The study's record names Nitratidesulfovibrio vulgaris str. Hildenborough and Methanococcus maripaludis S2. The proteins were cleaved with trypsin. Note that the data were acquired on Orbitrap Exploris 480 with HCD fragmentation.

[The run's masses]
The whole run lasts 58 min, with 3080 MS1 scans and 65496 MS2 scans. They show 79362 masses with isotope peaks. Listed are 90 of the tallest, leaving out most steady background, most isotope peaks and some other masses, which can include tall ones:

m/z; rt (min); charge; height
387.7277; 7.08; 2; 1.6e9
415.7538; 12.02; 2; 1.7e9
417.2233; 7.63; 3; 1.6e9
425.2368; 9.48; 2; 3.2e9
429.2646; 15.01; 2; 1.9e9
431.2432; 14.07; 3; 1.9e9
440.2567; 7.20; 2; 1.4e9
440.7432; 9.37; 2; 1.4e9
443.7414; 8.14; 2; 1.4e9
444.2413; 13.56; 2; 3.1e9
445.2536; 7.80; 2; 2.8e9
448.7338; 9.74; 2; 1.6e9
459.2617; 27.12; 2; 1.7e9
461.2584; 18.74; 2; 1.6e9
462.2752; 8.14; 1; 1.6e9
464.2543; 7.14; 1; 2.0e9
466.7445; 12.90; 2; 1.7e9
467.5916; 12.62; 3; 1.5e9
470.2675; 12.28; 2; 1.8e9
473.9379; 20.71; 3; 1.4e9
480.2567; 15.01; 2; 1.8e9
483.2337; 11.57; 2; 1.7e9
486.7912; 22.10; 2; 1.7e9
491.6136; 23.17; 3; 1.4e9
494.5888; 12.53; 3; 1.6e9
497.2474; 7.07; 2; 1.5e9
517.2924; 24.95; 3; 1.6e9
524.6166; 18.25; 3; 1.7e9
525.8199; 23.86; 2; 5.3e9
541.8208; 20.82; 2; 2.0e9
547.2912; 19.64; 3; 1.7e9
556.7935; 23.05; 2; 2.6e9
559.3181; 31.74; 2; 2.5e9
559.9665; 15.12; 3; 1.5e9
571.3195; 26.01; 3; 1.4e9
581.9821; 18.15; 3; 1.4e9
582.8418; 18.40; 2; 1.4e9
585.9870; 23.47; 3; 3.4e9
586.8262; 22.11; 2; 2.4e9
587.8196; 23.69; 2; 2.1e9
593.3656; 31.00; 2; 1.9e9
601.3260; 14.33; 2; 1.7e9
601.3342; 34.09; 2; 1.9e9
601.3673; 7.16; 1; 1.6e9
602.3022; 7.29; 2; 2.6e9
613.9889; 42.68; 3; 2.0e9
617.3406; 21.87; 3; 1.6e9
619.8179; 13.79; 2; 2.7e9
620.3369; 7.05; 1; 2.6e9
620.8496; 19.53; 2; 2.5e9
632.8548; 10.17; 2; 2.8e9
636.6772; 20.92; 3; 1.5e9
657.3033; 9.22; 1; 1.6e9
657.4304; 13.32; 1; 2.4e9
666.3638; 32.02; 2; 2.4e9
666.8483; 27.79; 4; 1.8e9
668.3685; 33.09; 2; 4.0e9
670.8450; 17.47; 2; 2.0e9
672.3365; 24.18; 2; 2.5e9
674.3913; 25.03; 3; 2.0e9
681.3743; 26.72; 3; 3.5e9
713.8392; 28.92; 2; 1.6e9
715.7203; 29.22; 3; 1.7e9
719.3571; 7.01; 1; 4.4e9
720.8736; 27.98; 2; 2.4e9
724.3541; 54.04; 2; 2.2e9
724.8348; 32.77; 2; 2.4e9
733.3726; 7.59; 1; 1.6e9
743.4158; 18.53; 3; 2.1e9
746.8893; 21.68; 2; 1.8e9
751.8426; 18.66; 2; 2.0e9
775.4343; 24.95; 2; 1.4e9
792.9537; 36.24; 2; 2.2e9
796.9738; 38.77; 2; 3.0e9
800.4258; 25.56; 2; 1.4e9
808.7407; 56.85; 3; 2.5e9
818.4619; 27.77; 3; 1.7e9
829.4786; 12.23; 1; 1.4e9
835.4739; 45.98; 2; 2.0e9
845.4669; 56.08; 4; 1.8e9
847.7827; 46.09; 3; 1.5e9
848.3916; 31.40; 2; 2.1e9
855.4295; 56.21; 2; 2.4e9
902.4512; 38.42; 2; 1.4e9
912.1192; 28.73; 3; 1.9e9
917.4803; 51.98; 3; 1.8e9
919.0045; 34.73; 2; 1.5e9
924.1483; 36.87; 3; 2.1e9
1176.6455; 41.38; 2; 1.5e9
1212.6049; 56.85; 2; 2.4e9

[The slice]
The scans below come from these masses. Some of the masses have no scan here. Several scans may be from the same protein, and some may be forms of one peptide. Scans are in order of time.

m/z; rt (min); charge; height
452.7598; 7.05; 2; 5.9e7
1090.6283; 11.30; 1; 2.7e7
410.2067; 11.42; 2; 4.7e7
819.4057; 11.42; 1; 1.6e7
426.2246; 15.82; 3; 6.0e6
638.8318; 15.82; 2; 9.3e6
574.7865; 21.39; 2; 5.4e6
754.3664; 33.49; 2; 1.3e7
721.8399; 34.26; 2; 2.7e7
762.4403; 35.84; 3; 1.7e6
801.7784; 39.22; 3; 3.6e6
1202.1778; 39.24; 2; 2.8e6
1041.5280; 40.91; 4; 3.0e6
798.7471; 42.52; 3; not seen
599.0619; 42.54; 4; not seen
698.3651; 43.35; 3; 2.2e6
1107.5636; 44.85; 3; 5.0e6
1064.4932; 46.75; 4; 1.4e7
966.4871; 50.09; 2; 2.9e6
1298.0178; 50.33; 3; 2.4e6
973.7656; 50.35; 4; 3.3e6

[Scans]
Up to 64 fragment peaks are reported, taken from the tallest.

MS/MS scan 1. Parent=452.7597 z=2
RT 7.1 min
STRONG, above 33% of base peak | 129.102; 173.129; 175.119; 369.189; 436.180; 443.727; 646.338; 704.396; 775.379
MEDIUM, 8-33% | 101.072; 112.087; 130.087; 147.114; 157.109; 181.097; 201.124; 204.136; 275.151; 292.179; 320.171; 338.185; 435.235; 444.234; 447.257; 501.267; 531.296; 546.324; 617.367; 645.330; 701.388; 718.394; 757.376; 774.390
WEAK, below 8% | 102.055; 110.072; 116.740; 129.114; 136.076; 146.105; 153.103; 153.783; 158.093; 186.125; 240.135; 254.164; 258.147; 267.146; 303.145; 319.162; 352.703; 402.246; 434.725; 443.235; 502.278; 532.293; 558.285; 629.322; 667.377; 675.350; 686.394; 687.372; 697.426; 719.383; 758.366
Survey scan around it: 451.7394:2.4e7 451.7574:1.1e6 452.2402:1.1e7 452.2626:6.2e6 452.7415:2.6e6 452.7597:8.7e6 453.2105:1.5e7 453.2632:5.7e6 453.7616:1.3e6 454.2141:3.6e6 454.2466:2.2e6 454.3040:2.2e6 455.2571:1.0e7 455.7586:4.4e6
Ranking:
- TVSAVKDGK: firm, 99%
Protein: Uncharacterized protein (MMP0489, Q6LZY4)
Assignments:
147.11	y1
204.14	y2
319.16	y3
447.26	y4
546.32	y5
617.37	y6
704.40	y7
352.70	y7++
201.12	b2
701.39	b7
129.10	y1-H2O
130.09	y1-NH3
186.13	y2-H2O
686.39	y7-H2O
687.37	y7-NH3
173.13	a2
240.14	internal-VSA-H2O
258.15	internal-VSA

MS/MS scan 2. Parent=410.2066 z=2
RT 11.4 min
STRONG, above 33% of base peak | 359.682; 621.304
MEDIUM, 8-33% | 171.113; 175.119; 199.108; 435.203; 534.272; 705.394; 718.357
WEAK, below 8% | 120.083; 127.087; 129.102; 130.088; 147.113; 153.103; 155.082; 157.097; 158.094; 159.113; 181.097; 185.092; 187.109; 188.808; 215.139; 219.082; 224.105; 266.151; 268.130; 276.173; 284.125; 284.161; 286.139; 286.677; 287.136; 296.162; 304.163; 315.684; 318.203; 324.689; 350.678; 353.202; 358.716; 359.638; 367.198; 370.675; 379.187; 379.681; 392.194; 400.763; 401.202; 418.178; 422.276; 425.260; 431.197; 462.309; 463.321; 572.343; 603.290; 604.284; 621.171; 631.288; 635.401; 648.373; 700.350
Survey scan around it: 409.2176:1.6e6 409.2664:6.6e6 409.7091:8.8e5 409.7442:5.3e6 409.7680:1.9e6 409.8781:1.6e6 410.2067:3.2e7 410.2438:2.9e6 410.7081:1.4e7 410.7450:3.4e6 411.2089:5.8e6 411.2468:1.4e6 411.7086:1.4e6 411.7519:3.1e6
Ranking:
- TPSVMER: firm, 99%
Protein: Uncharacterized protein (MMP0489, Q6LZY4)
Assignments:
175.12	y1
304.16	y2
435.20	y3
534.27	y4
621.30	y5
718.36	y6
359.68	y6++
199.11	b2
286.14	b3
158.09	y1-NH3
287.14	y2-NH3
418.18	y3-NH3
603.29	y5-H2O
700.35	y6-H2O
350.68	y6-H2O++
181.10	b2-H2O
268.13	b3-H2O
367.20	b4-H2O
171.11	a2
401.20	p-H2O++
157.10	internal-PS-CO
159.11	internal-SV-CO
185.09	internal-PS
187.11	internal-SV
266.15	internal-PSV-H2O
284.16	internal-PSV

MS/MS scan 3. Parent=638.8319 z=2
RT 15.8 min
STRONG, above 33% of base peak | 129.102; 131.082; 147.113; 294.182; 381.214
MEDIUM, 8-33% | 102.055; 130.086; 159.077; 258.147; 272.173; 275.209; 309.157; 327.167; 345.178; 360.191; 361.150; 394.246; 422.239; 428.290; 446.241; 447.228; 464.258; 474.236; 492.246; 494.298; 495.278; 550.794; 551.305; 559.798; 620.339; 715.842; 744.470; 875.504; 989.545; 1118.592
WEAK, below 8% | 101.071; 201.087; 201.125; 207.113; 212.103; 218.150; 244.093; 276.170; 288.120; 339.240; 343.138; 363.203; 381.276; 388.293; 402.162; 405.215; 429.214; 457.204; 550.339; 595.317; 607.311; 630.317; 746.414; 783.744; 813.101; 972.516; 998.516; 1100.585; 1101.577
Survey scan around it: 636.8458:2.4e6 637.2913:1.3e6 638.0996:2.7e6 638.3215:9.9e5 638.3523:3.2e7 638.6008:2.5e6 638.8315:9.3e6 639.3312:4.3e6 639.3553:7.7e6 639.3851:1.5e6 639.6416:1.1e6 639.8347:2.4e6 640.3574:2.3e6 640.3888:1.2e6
Ranking:
- SAENMNELIKK: firm, 99%
Protein: Thiamine-phosphate synthase (thiE, P61413)
Assignments:
147.11	y1
275.21	y2
388.29	y3
744.47	y6
875.50	y7
989.55	y8
495.28	y8++
1118.59	y9
559.80	y9++
595.32	y10++
159.08	b2
288.12	b3
402.16	b4
129.10	y1-H2O
130.09	y1-NH3
972.52	y8-NH3
1100.59	y9-H2O
550.79	y9-H2O++
131.08	a2
630.32	p-NH3++
102.06	E immonium

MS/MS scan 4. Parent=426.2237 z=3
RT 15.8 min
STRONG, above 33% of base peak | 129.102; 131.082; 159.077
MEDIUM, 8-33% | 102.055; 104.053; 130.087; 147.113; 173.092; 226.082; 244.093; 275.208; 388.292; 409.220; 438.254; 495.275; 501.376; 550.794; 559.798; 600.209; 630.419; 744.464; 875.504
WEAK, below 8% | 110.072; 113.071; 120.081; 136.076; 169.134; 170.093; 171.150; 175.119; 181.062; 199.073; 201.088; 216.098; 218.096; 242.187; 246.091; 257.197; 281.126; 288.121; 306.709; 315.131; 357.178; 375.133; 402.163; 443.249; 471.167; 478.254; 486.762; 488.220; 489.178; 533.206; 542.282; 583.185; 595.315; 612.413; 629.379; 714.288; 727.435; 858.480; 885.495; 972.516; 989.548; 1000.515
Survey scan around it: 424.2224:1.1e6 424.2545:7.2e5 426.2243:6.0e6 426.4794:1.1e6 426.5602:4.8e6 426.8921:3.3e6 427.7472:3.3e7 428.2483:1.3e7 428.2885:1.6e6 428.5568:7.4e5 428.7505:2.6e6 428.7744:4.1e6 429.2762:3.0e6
Same neutral mass as scan 3, at another charge and at about the same time. Recurring here: scan 3's y2, y3, y6, y7, y8, y8++, y9++ and y10++.
Ranking:
- SAENMNELIKK: firm, 99%
Protein: Thiamine-phosphate synthase (thiE, P61413)
Assignments:
147.11	y1
275.21	y2
388.29	y3
501.38	y4
630.42	y5
744.46	y6
875.50	y7
438.25	y7++
989.55	y8
495.28	y8++
559.80	y9++
595.32	y10++
159.08	b2
288.12	b3
402.16	b4
533.21	b5
129.10	y1-H2O
130.09	y1-NH3
257.20	y2-H2O
612.41	y5-H2O
306.71	y5-H2O++
727.44	y6-NH3
858.48	y7-NH3
972.52	y8-NH3
486.76	y8-NH3++
550.79	y9-H2O++
131.08	a2
173.09	internal-AE-CO
201.09	internal-AE
216.10	internal-EN-CO
218.10	internal-NM-CO
226.08	internal-EN-H2O
242.19	internal-IK
244.09	internal-EN
246.09	internal-NM
315.13	internal-AEN
357.18	internal-NEL
375.13	internal-ENM
488.22	internal-MNEL
489.18	internal-ENMN
102.06	E immonium
104.05	M immonium

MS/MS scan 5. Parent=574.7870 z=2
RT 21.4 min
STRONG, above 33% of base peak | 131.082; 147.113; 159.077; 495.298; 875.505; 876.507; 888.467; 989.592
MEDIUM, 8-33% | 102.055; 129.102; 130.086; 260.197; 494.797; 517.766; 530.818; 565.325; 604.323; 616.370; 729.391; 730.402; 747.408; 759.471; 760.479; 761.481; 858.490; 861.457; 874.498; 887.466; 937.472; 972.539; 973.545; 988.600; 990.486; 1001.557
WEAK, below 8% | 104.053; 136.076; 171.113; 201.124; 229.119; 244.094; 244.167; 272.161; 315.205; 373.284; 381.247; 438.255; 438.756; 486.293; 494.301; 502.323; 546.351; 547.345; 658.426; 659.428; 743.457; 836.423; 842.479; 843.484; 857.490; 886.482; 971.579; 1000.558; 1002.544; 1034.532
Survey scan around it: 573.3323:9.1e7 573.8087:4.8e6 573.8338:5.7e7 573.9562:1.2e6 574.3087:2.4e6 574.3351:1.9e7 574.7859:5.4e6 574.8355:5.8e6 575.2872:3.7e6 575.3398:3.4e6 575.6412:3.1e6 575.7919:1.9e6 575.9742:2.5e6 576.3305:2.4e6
Compared with scan 3, the neutral mass is about 128.09 Da lighter. The peaks in common include scan 3's b2 and y1. Shifted by that mass: that scan's y3 to 260.20 (y2 here), y6 to 616.37 (y5 here), y7 to 747.41 (y6 here), y8 to 861.46 (y7 here), y9 to 990.49 (y8 here).
Ranking:
- SAENMNELIK: firm, 99%
Protein: Thiamine-phosphate synthase (thiE, P61413)
Assignments:
147.11	y1
260.20	y2
373.28	y3
502.32	y4
616.37	y5
747.41	y6
861.46	y7
990.49	y8
159.08	b2
129.10	y1-H2O
130.09	y1-NH3
729.39	y6-H2O
131.08	a2
102.06	E immonium
104.05	M immonium
Probable co-eluting peptide: SAIDTIREIK [z=2] - b3 272.16, y5 658.43, y6 759.47, y7 874.50

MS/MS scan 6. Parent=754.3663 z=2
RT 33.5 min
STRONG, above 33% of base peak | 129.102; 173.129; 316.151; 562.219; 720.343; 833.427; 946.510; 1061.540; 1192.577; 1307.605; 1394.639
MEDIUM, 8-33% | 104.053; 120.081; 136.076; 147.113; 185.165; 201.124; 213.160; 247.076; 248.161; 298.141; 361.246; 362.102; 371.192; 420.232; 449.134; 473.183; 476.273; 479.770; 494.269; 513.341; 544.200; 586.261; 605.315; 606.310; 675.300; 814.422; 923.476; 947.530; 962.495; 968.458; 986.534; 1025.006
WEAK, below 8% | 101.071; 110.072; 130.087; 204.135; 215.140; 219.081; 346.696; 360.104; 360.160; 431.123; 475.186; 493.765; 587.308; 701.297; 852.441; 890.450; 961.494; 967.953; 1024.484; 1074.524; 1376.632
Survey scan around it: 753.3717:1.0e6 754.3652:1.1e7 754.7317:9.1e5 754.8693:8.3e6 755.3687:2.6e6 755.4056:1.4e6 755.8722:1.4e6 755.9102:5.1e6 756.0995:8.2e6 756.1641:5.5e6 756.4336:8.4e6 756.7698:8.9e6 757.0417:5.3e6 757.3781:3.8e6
Ranking:
- ISDMDILDEDITK: firm, 99%
Protein: Uncharacterized protein (MMP0489, Q6LZY4)
Assignments:
147.11	y1
248.16	y2
361.25	y3
476.27	y4
605.32	y5
720.34	y6
833.43	y7
946.51	y8
1061.54	y9
1192.58	y10
1307.61	y11
1394.64	y12
201.12	b2
316.15	b3
562.22	b5
675.30	b6
129.10	y1-H2O
130.09	y1-NH3
587.31	y5-H2O
1376.63	y12-H2O
298.14	b3-H2O
173.13	a2
215.14	internal-IT
219.08	internal-DM-CO
247.08	internal-DM
360.10	internal-DED
360.16	internal-MDI
362.10	internal-DMD
449.13	internal-SDMD
475.19	internal-DMDI
104.05	M immonium

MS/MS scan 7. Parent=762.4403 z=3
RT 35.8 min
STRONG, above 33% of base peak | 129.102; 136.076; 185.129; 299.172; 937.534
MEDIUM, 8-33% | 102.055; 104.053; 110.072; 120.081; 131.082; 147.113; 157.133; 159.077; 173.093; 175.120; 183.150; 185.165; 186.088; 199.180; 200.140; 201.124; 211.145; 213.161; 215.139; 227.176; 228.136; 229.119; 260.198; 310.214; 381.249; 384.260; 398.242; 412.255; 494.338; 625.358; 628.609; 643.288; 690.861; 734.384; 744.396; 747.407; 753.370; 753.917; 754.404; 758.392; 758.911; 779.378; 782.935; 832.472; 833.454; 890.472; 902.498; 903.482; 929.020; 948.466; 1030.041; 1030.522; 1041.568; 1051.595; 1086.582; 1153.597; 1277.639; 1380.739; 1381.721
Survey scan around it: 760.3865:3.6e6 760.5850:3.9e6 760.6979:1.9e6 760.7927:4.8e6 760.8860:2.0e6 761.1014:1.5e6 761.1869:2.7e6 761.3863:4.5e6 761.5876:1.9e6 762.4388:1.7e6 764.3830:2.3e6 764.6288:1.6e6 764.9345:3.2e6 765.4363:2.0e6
Ranking:
- IANLPIVAIGGINHSNVENVLK: firm, 99%
Protein: Thiamine-phosphate synthase (thiE, P61413)
Assignments:
147.11	y1
260.20	y2
902.50	y8
1153.60	y10
1380.74	y13
690.86	y13++
747.41	y14++
782.94	y15++
832.47	y16++
937.53	y18++
185.13	b2
299.17	b3
412.26	b4
129.10	y1-H2O
929.02	y18-NH3++
157.13	a2
384.26	a4
228.14	internal-IGG
310.21	internal-PIV
381.25	internal-PIVA
494.34	internal-PIVAI
102.06	E immonium
110.07	H immonium

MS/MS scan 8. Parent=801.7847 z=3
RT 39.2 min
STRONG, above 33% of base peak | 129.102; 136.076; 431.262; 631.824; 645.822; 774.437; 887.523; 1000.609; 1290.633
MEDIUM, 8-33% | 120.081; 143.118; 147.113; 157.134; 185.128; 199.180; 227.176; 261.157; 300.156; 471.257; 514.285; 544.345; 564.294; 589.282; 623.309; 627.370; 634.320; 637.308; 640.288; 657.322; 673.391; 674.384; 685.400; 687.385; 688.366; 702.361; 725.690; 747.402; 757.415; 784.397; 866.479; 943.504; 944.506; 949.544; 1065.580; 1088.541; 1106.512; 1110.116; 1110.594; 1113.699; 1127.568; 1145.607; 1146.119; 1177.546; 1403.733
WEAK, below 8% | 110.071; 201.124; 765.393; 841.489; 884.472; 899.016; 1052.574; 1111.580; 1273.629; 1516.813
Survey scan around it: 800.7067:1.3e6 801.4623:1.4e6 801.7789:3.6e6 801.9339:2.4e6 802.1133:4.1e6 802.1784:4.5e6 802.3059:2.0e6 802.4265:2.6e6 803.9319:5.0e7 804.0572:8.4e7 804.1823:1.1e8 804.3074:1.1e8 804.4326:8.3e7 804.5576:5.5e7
Ranking:
- IADNSGVKVDQYIIITELGINK: good, 90%
Protein: Uncharacterized protein (MMP0489, Q6LZY4)
Assignments:
147.11	y1
261.16	y2
431.26	y4
544.35	y5
673.39	y6
774.44	y7
887.52	y8
1000.61	y9
1113.70	y10
1052.57	y19++
1110.12	y20++
1145.61	y21++
185.13	b2
300.16	b3
657.32	b7
884.47	b9
1127.57	b11
564.29	b11++
1290.63	b12
645.82	b12++
1403.73	b13
702.36	b13++
1516.81	b14
129.10	y1-H2O
757.42	y7-NH3
640.29	b7-NH3
866.48	b9-H2O
1273.63	b12-NH3
637.31	b12-NH3++
157.13	a2
199.18	internal-II-CO
227.18	internal-II
471.26	internal-KVDQ
136.08	Y immonium
1146.12	y21++ 13C

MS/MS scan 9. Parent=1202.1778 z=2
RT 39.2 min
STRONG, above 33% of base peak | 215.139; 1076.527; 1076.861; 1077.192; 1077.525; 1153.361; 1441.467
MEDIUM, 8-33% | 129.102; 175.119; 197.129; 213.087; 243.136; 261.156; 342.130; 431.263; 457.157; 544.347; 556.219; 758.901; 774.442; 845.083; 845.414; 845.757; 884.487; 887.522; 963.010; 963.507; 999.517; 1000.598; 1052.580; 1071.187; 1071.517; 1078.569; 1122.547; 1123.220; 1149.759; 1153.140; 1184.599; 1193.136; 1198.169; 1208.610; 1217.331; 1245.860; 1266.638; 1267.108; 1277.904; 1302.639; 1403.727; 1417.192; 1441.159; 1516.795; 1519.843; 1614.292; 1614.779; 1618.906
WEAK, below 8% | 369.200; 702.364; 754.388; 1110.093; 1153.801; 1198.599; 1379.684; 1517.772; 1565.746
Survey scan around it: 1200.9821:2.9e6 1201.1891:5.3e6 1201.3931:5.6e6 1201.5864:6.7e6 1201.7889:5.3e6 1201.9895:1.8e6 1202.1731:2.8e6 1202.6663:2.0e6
The same neutral mass as scan 8, at another charge and at about the same time. Recurring here: that scan's y2, y4, y5, y7, y8, y9, y19++ and y20++.
Ranking:
- IADNSGVKVDQYIIITELGINK: good, 90%
Protein: Uncharacterized protein (MMP0489, Q6LZY4)
Assignments:
261.16	y2
431.26	y4
544.35	y5
774.44	y7
887.52	y8
1000.60	y9
1519.84	y13
1618.91	y14
1052.58	y19++
1110.09	y20++
884.49	b9
999.52	b10
1403.73	b13
702.36	b13++
1516.80	b14
758.90	b14++
129.10	y1-H2O

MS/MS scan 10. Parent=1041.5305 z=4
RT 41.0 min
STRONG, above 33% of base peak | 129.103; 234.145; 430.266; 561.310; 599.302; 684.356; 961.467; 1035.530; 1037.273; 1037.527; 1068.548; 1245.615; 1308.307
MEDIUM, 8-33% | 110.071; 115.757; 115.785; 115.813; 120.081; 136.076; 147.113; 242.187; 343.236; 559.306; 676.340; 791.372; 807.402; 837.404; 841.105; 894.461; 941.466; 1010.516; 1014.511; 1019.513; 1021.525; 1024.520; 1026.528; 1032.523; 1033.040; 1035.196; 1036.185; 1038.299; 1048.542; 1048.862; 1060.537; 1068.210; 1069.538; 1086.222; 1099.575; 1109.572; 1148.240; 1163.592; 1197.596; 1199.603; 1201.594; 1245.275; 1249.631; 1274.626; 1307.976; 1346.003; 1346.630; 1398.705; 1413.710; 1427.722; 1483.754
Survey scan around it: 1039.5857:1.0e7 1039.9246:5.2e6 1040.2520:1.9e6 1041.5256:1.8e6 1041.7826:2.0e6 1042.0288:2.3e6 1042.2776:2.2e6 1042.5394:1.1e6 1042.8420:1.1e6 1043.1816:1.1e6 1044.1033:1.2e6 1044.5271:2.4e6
Ranking:
- KLTSEYDALFFVNDRLDVAQAVNADGIHVGIDDMPVSK: firm, 99%
Protein: Thiamine-phosphate synthase (thiE, P61413)
Assignments:
147.11	y1
234.15	y2
561.31	y5
676.34	y6
791.37	y7
961.47	y9
1060.54	y10
1197.60	y11
599.30	y11++
684.36	y13++
1068.55	y21++
1109.57	y31+++
1307.98	y36+++
242.19	b2
343.24	b3
430.27	b4
559.31	b5
837.40	b7
1021.53	b9
1014.51	b17++
1099.58	b19++
1163.59	b20++
894.46	b24+++
1398.71	b25++
1483.75	b27++
1035.20	b28+++
1068.21	b29+++
1201.59	b33+++
1245.28	b34+++
129.10	y1-H2O
1037.27	p-NH3++++
110.07	H immonium
120.08	F immonium
136.08	Y immonium
1035.53	b28+++ 13C
1037.53	p-NH3++++ 13C
1245.62	b34+++ 13C
1308.31	y36+++ 13C

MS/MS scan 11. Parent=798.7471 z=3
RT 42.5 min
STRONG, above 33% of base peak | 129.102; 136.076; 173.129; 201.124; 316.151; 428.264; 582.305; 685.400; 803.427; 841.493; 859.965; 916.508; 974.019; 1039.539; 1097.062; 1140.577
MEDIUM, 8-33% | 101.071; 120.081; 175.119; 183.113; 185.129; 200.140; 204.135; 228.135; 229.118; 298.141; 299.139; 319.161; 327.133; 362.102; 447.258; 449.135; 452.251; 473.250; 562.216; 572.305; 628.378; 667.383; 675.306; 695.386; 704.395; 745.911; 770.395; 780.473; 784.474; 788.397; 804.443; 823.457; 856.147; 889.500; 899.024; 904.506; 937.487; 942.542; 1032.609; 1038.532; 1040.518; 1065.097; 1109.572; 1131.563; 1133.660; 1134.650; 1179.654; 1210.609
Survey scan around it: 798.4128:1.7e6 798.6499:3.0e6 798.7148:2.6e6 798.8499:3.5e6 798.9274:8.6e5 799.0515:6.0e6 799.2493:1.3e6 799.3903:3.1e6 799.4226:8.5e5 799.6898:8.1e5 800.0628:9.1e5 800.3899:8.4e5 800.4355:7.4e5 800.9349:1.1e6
Ranking:
- ISDMDILDEDITKTVSAVKDGK isolated at M+1: firm, 99%
Protein: Uncharacterized protein (MMP0489, Q6LZY4)
Assignments:
204.14	y2
319.16	y3
447.26	y4
704.40	y7
904.51	y9
1032.61	y10
1133.66	y11
745.91	y14++
803.43	y15++
859.97	y16++
916.51	y17++
974.02	y18++
1039.54	y19++
1097.06	y20++
1140.58	y21++
201.12	b2
316.15	b3
562.22	b5
675.31	b6
788.40	b7
129.10	y1-H2O
1131.56	y21-H2O++
183.11	b2-H2O
298.14	b3-H2O
173.13	a2
229.12	internal-DI
362.10	internal-DMD
449.14	internal-SDMD

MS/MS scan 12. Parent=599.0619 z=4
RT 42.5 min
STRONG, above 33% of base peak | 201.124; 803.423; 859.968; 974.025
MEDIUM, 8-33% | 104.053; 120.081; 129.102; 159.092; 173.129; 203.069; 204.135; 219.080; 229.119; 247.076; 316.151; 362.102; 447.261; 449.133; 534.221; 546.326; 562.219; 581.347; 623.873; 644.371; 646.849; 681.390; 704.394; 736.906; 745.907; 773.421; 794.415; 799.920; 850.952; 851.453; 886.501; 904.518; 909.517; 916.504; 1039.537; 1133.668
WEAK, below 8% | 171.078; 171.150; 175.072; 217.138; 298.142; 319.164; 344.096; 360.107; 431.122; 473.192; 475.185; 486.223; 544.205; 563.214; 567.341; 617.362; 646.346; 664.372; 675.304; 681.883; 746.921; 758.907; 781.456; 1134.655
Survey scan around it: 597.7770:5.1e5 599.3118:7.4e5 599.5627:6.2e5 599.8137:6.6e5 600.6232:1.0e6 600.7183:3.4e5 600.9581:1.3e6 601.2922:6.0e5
Relative to scan 6, the neutral mass is about 885.50 Da heavier. Recurring here: scan 6's b2, b3, b5 and b6. Shifted by that mass: scan 6's y2 to 1133.67 (y11 here).
Ranking:
- ISDMDILDEDITKTVSAVKDGK: firm, 99%
Protein: Uncharacterized protein (MMP0489, Q6LZY4)
Assignments:
204.14	y2
319.16	y3
447.26	y4
546.33	y5
617.36	y6
704.39	y7
904.52	y9
1133.67	y11
623.87	y12++
681.39	y13++
745.91	y14++
803.42	y15++
859.97	y16++
916.50	y17++
974.03	y18++
1039.54	y19++
201.12	b2
316.15	b3
562.22	b5
675.30	b6
129.10	y1-H2O
886.50	y9-H2O
736.91	y14-H2O++
794.42	y15-H2O++
850.95	y16-H2O++
851.45	y16-NH3++
298.14	b3-H2O
544.21	b5-H2O
173.13	a2
534.22	a5
175.07	internal-SD-CO
203.07	internal-SD
219.08	internal-DM-CO
229.12	internal-DI
247.08	internal-DM
360.11	internal-DED
362.10	internal-DMD
449.13	internal-SDMD
473.19	internal-LDED
475.19	internal-DMDI
104.05	M immonium

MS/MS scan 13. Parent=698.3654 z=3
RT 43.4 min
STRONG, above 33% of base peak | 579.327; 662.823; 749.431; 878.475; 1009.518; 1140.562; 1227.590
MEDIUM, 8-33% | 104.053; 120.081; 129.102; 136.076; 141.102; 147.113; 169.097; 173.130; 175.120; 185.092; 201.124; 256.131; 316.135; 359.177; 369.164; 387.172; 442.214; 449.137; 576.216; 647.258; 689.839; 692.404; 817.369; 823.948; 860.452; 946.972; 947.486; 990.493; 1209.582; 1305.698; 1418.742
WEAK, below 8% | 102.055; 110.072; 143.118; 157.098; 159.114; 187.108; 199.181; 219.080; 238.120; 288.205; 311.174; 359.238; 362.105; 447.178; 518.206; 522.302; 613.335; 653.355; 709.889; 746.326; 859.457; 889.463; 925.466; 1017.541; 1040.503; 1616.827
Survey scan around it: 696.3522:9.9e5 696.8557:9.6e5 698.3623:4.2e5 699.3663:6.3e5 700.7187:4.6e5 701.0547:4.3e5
Relative to scan 12, this peptide measures about 300.14 Da lighter. The peaks in common include that scan's b2. Moved by the same mass, divided by the ion's charge: scan 12's y4 to 147.11 (y1 here), y15++ to 653.36 (y12++ here), y16++ to 709.89 (y13++ here), y18++ to 823.95 (y15++ here), y19++ to 889.46 (y16++ here).
Ranking:
- ISDMDILDEDITKTVSAVK: good, 90%
Protein: Uncharacterized protein (MMP0489, Q6LZY4)
Assignments:
147.11	y1
159.11	y3++
1305.70	y12
653.36	y12++
709.89	y13++
823.95	y15++
889.46	y16++
946.97	y17++
990.49	y18++
201.12	b2
129.10	y1-H2O
522.30	y10-H2O++
173.13	a2
102.06	E immonium
104.05	M immonium

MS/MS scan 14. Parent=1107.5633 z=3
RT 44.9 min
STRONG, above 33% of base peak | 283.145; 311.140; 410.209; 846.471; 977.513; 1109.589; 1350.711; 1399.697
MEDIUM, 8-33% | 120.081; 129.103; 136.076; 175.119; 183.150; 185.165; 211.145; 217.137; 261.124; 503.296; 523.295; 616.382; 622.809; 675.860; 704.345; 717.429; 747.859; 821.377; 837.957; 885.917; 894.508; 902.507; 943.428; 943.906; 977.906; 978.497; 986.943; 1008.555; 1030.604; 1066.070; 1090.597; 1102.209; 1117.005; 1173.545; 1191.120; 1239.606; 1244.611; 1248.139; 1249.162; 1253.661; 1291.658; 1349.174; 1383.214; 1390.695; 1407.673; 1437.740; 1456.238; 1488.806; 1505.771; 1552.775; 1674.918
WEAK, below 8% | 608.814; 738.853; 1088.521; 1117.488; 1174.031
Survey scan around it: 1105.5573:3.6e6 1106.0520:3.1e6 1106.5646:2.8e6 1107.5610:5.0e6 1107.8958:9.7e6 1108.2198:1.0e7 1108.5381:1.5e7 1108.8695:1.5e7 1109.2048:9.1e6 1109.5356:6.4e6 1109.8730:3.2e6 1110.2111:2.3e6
Ranking:
- FYVITDSNYSDEVISVEESLKGGATSIQLR: firm, 98%
Protein: Thiamine-phosphate synthase (thiE, P61413)
Assignments:
175.12	y1
616.38	y5
717.43	y6
902.51	y9
1030.60	y10
1488.81	y14
1674.92	y16
837.96	y16++
894.51	y17++
1008.56	y19++
1066.07	y20++
1109.59	y21++
1191.12	y22++
1248.14	y23++
1291.66	y24++
1349.17	y25++
1399.70	y26++
1456.24	y27++
1505.77	y28++
311.14	b2
410.21	b3
523.30	b4
1390.70	y26-H2O++
283.15	a2
120.08	F immonium
136.08	Y immonium

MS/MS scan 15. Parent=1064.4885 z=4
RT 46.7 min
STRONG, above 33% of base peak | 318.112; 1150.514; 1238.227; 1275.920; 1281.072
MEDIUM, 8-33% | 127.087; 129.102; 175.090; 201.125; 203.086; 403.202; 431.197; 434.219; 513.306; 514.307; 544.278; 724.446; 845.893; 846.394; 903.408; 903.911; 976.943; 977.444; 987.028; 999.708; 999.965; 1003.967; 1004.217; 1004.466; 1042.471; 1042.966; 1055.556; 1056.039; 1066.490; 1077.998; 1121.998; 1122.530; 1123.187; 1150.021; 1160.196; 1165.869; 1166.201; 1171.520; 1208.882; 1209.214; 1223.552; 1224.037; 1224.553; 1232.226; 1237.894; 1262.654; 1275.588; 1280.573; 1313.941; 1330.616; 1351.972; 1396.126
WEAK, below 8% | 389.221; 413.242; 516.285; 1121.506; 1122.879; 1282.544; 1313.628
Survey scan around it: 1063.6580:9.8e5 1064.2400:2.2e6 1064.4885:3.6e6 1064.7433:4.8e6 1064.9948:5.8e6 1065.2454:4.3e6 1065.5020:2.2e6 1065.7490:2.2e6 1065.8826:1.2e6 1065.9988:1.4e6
Ranking: no confident match

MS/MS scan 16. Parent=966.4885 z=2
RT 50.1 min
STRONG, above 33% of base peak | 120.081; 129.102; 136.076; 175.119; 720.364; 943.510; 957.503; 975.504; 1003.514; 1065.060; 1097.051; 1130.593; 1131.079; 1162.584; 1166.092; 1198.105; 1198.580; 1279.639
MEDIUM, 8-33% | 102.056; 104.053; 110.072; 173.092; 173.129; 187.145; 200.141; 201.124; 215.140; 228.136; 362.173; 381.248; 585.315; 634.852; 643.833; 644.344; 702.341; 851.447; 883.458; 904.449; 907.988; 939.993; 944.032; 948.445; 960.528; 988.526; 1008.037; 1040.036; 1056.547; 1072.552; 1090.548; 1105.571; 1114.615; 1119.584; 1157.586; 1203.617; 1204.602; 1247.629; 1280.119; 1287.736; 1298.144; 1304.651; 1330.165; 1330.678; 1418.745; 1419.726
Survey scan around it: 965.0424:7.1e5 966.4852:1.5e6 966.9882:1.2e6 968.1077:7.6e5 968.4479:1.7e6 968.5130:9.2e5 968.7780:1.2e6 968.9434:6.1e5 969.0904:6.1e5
Ranking: no peptide assigned

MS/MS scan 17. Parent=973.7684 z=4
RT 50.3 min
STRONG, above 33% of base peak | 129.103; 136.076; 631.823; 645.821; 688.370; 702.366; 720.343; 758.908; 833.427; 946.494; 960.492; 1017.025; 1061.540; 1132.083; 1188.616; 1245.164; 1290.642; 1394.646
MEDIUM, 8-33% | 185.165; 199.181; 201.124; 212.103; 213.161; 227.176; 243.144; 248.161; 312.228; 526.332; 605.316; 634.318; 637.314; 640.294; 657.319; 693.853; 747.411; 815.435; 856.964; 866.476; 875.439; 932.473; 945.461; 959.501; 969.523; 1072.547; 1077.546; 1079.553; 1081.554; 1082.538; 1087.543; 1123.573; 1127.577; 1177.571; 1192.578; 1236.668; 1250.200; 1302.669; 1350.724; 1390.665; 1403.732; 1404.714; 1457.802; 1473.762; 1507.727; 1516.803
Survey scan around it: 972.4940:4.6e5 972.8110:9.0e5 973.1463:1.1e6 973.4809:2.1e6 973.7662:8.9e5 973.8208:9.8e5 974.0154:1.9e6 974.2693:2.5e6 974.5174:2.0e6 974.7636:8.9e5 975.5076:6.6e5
Relative to scan 9, this peptide measures about 1488.70 Da heavier. Recurring here: scan 9's b13, b13++, b14 and b14++.
Ranking:
- IADNSGVKVDQYIIITELGINKISDMDILDEDITK: firm, 99%
Protein: Uncharacterized protein (MMP0489, Q6LZY4)
Assignments:
248.16	y2
605.32	y5
720.34	y6
833.43	y7
946.49	y8
1061.54	y9
1192.58	y10
1394.65	y12
1507.73	y13
875.44	y15++
960.49	y17++
1017.03	y18++
1081.55	y19++
1132.08	y20++
1188.62	y21++
1245.16	y22++
657.32	b7
1127.58	b11
1290.64	b12
645.82	b12++
1403.73	b13
702.37	b13++
1516.80	b14
758.91	b14++
815.44	b15++
1350.72	b25++
1473.76	b27++
129.10	y1-H2O
1072.55	y19-H2O++
1123.57	y20-NH3++
640.29	b7-NH3
866.48	b9-H2O
637.31	b12-NH3++
693.85	b13-NH3++
856.96	b16-H2O++
199.18	internal-II-CO
201.12	internal-IS
227.18	internal-II
243.14	internal-NK
136.08	Y immonium

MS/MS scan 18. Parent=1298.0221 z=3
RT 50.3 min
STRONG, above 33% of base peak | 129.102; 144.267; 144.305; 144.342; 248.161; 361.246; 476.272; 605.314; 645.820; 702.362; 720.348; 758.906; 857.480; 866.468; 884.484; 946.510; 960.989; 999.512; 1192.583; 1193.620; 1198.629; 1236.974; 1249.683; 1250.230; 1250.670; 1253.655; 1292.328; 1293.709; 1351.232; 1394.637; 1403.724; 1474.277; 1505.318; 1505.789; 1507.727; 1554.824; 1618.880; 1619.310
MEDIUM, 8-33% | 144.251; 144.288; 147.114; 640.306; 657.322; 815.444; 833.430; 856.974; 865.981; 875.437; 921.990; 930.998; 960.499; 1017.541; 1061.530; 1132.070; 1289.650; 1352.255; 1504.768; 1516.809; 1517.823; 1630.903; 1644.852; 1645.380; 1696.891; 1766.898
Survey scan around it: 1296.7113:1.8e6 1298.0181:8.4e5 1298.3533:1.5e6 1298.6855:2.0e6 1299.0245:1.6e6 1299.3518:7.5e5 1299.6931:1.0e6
Same neutral mass as scan 17, at another charge and at about the same time. Recurring here: that scan's y8, y9, y10, y12, y13, y15++, y17++ and y20++.
Ranking:
- IADNSGVKVDQYIIITELGINKISDMDILDEDITK: firm, 99%
Protein: Uncharacterized protein (MMP0489, Q6LZY4)
Assignments:
147.11	y1
248.16	y2
361.25	y3
476.27	y4
605.31	y5
720.35	y6
833.43	y7
946.51	y8
1061.53	y9
1192.58	y10
1394.64	y12
1507.73	y13
875.44	y15++
960.50	y17++
1132.07	y20++
1504.77	y26++
657.32	b7
884.48	b9
999.51	b10
645.82	b12++
1403.72	b13
702.36	b13++
1516.81	b14
758.91	b14++
815.44	b15++
865.98	b16++
1249.68	b23++
129.10	y1-H2O
640.31	b7-NH3
866.47	b9-H2O
856.97	b16-H2O++
921.99	b17-NH3++
1292.33	p-NH3+++
857.48	b16-H2O++ 13C
1517.82	b14 13C

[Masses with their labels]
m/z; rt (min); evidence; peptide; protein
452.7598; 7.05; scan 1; TVSAVKDGK; Uncharacterized protein (Q6LZY4)
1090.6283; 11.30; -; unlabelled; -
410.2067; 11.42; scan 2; TPSVMER; Uncharacterized protein (Q6LZY4)
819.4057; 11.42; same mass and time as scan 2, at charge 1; TPSVMER; Uncharacterized protein (Q6LZY4)
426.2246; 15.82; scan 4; SAENMNELIKK; thiE
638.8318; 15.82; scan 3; SAENMNELIKK; thiE
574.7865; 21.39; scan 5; SAENMNELIK; thiE
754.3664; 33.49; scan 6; ISDMDILDEDITK; Uncharacterized protein (Q6LZY4)
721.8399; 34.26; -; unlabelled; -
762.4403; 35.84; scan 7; IANLPIVAIGGINHSNVENVLK; thiE
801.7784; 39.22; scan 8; IADNSGVKVDQYIIITELGINK; Uncharacterized protein (Q6LZY4)
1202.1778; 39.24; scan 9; IADNSGVKVDQYIIITELGINK; Uncharacterized protein (Q6LZY4)
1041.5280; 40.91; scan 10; KLTSEYDALFFVNDRLDVAQAVNADGIHVGIDDMPVSK; thiE
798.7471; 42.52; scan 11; ISDMDILDEDITKTVSAVKDGK isolated at M+1; Uncharacterized protein (Q6LZY4)
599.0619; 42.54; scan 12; ISDMDILDEDITKTVSAVKDGK; Uncharacterized protein (Q6LZY4)
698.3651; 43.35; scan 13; ISDMDILDEDITKTVSAVK; Uncharacterized protein (Q6LZY4)
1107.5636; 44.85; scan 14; FYVITDSNYSDEVISVEESLKGGATSIQLR; thiE
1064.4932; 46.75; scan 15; unlabelled; -
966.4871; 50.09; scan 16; unlabelled; -
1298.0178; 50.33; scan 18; IADNSGVKVDQYIIITELGINKISDMDILDEDITK; Uncharacterized protein (Q6LZY4)
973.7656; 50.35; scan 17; IADNSGVKVDQYIIITELGINKISDMDILDEDITK; Uncharacterized protein (Q6LZY4)

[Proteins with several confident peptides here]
- Scans 1, 2, 6, 8, 9, 11, 12, 13, 17 and 18: 7 peptides of Uncharacterized protein (MMP0489, Q6LZY4). These scans cover residues 60-66 and 87-130 of its 153 residues.
- Scans 3, 4, 5, 7, 10 and 14: 5 peptides of Thiamine-phosphate synthase (thiE, P61413). These scans cover residues 9-38, 56-93, 152-173 and 194-204 of its 207 residues.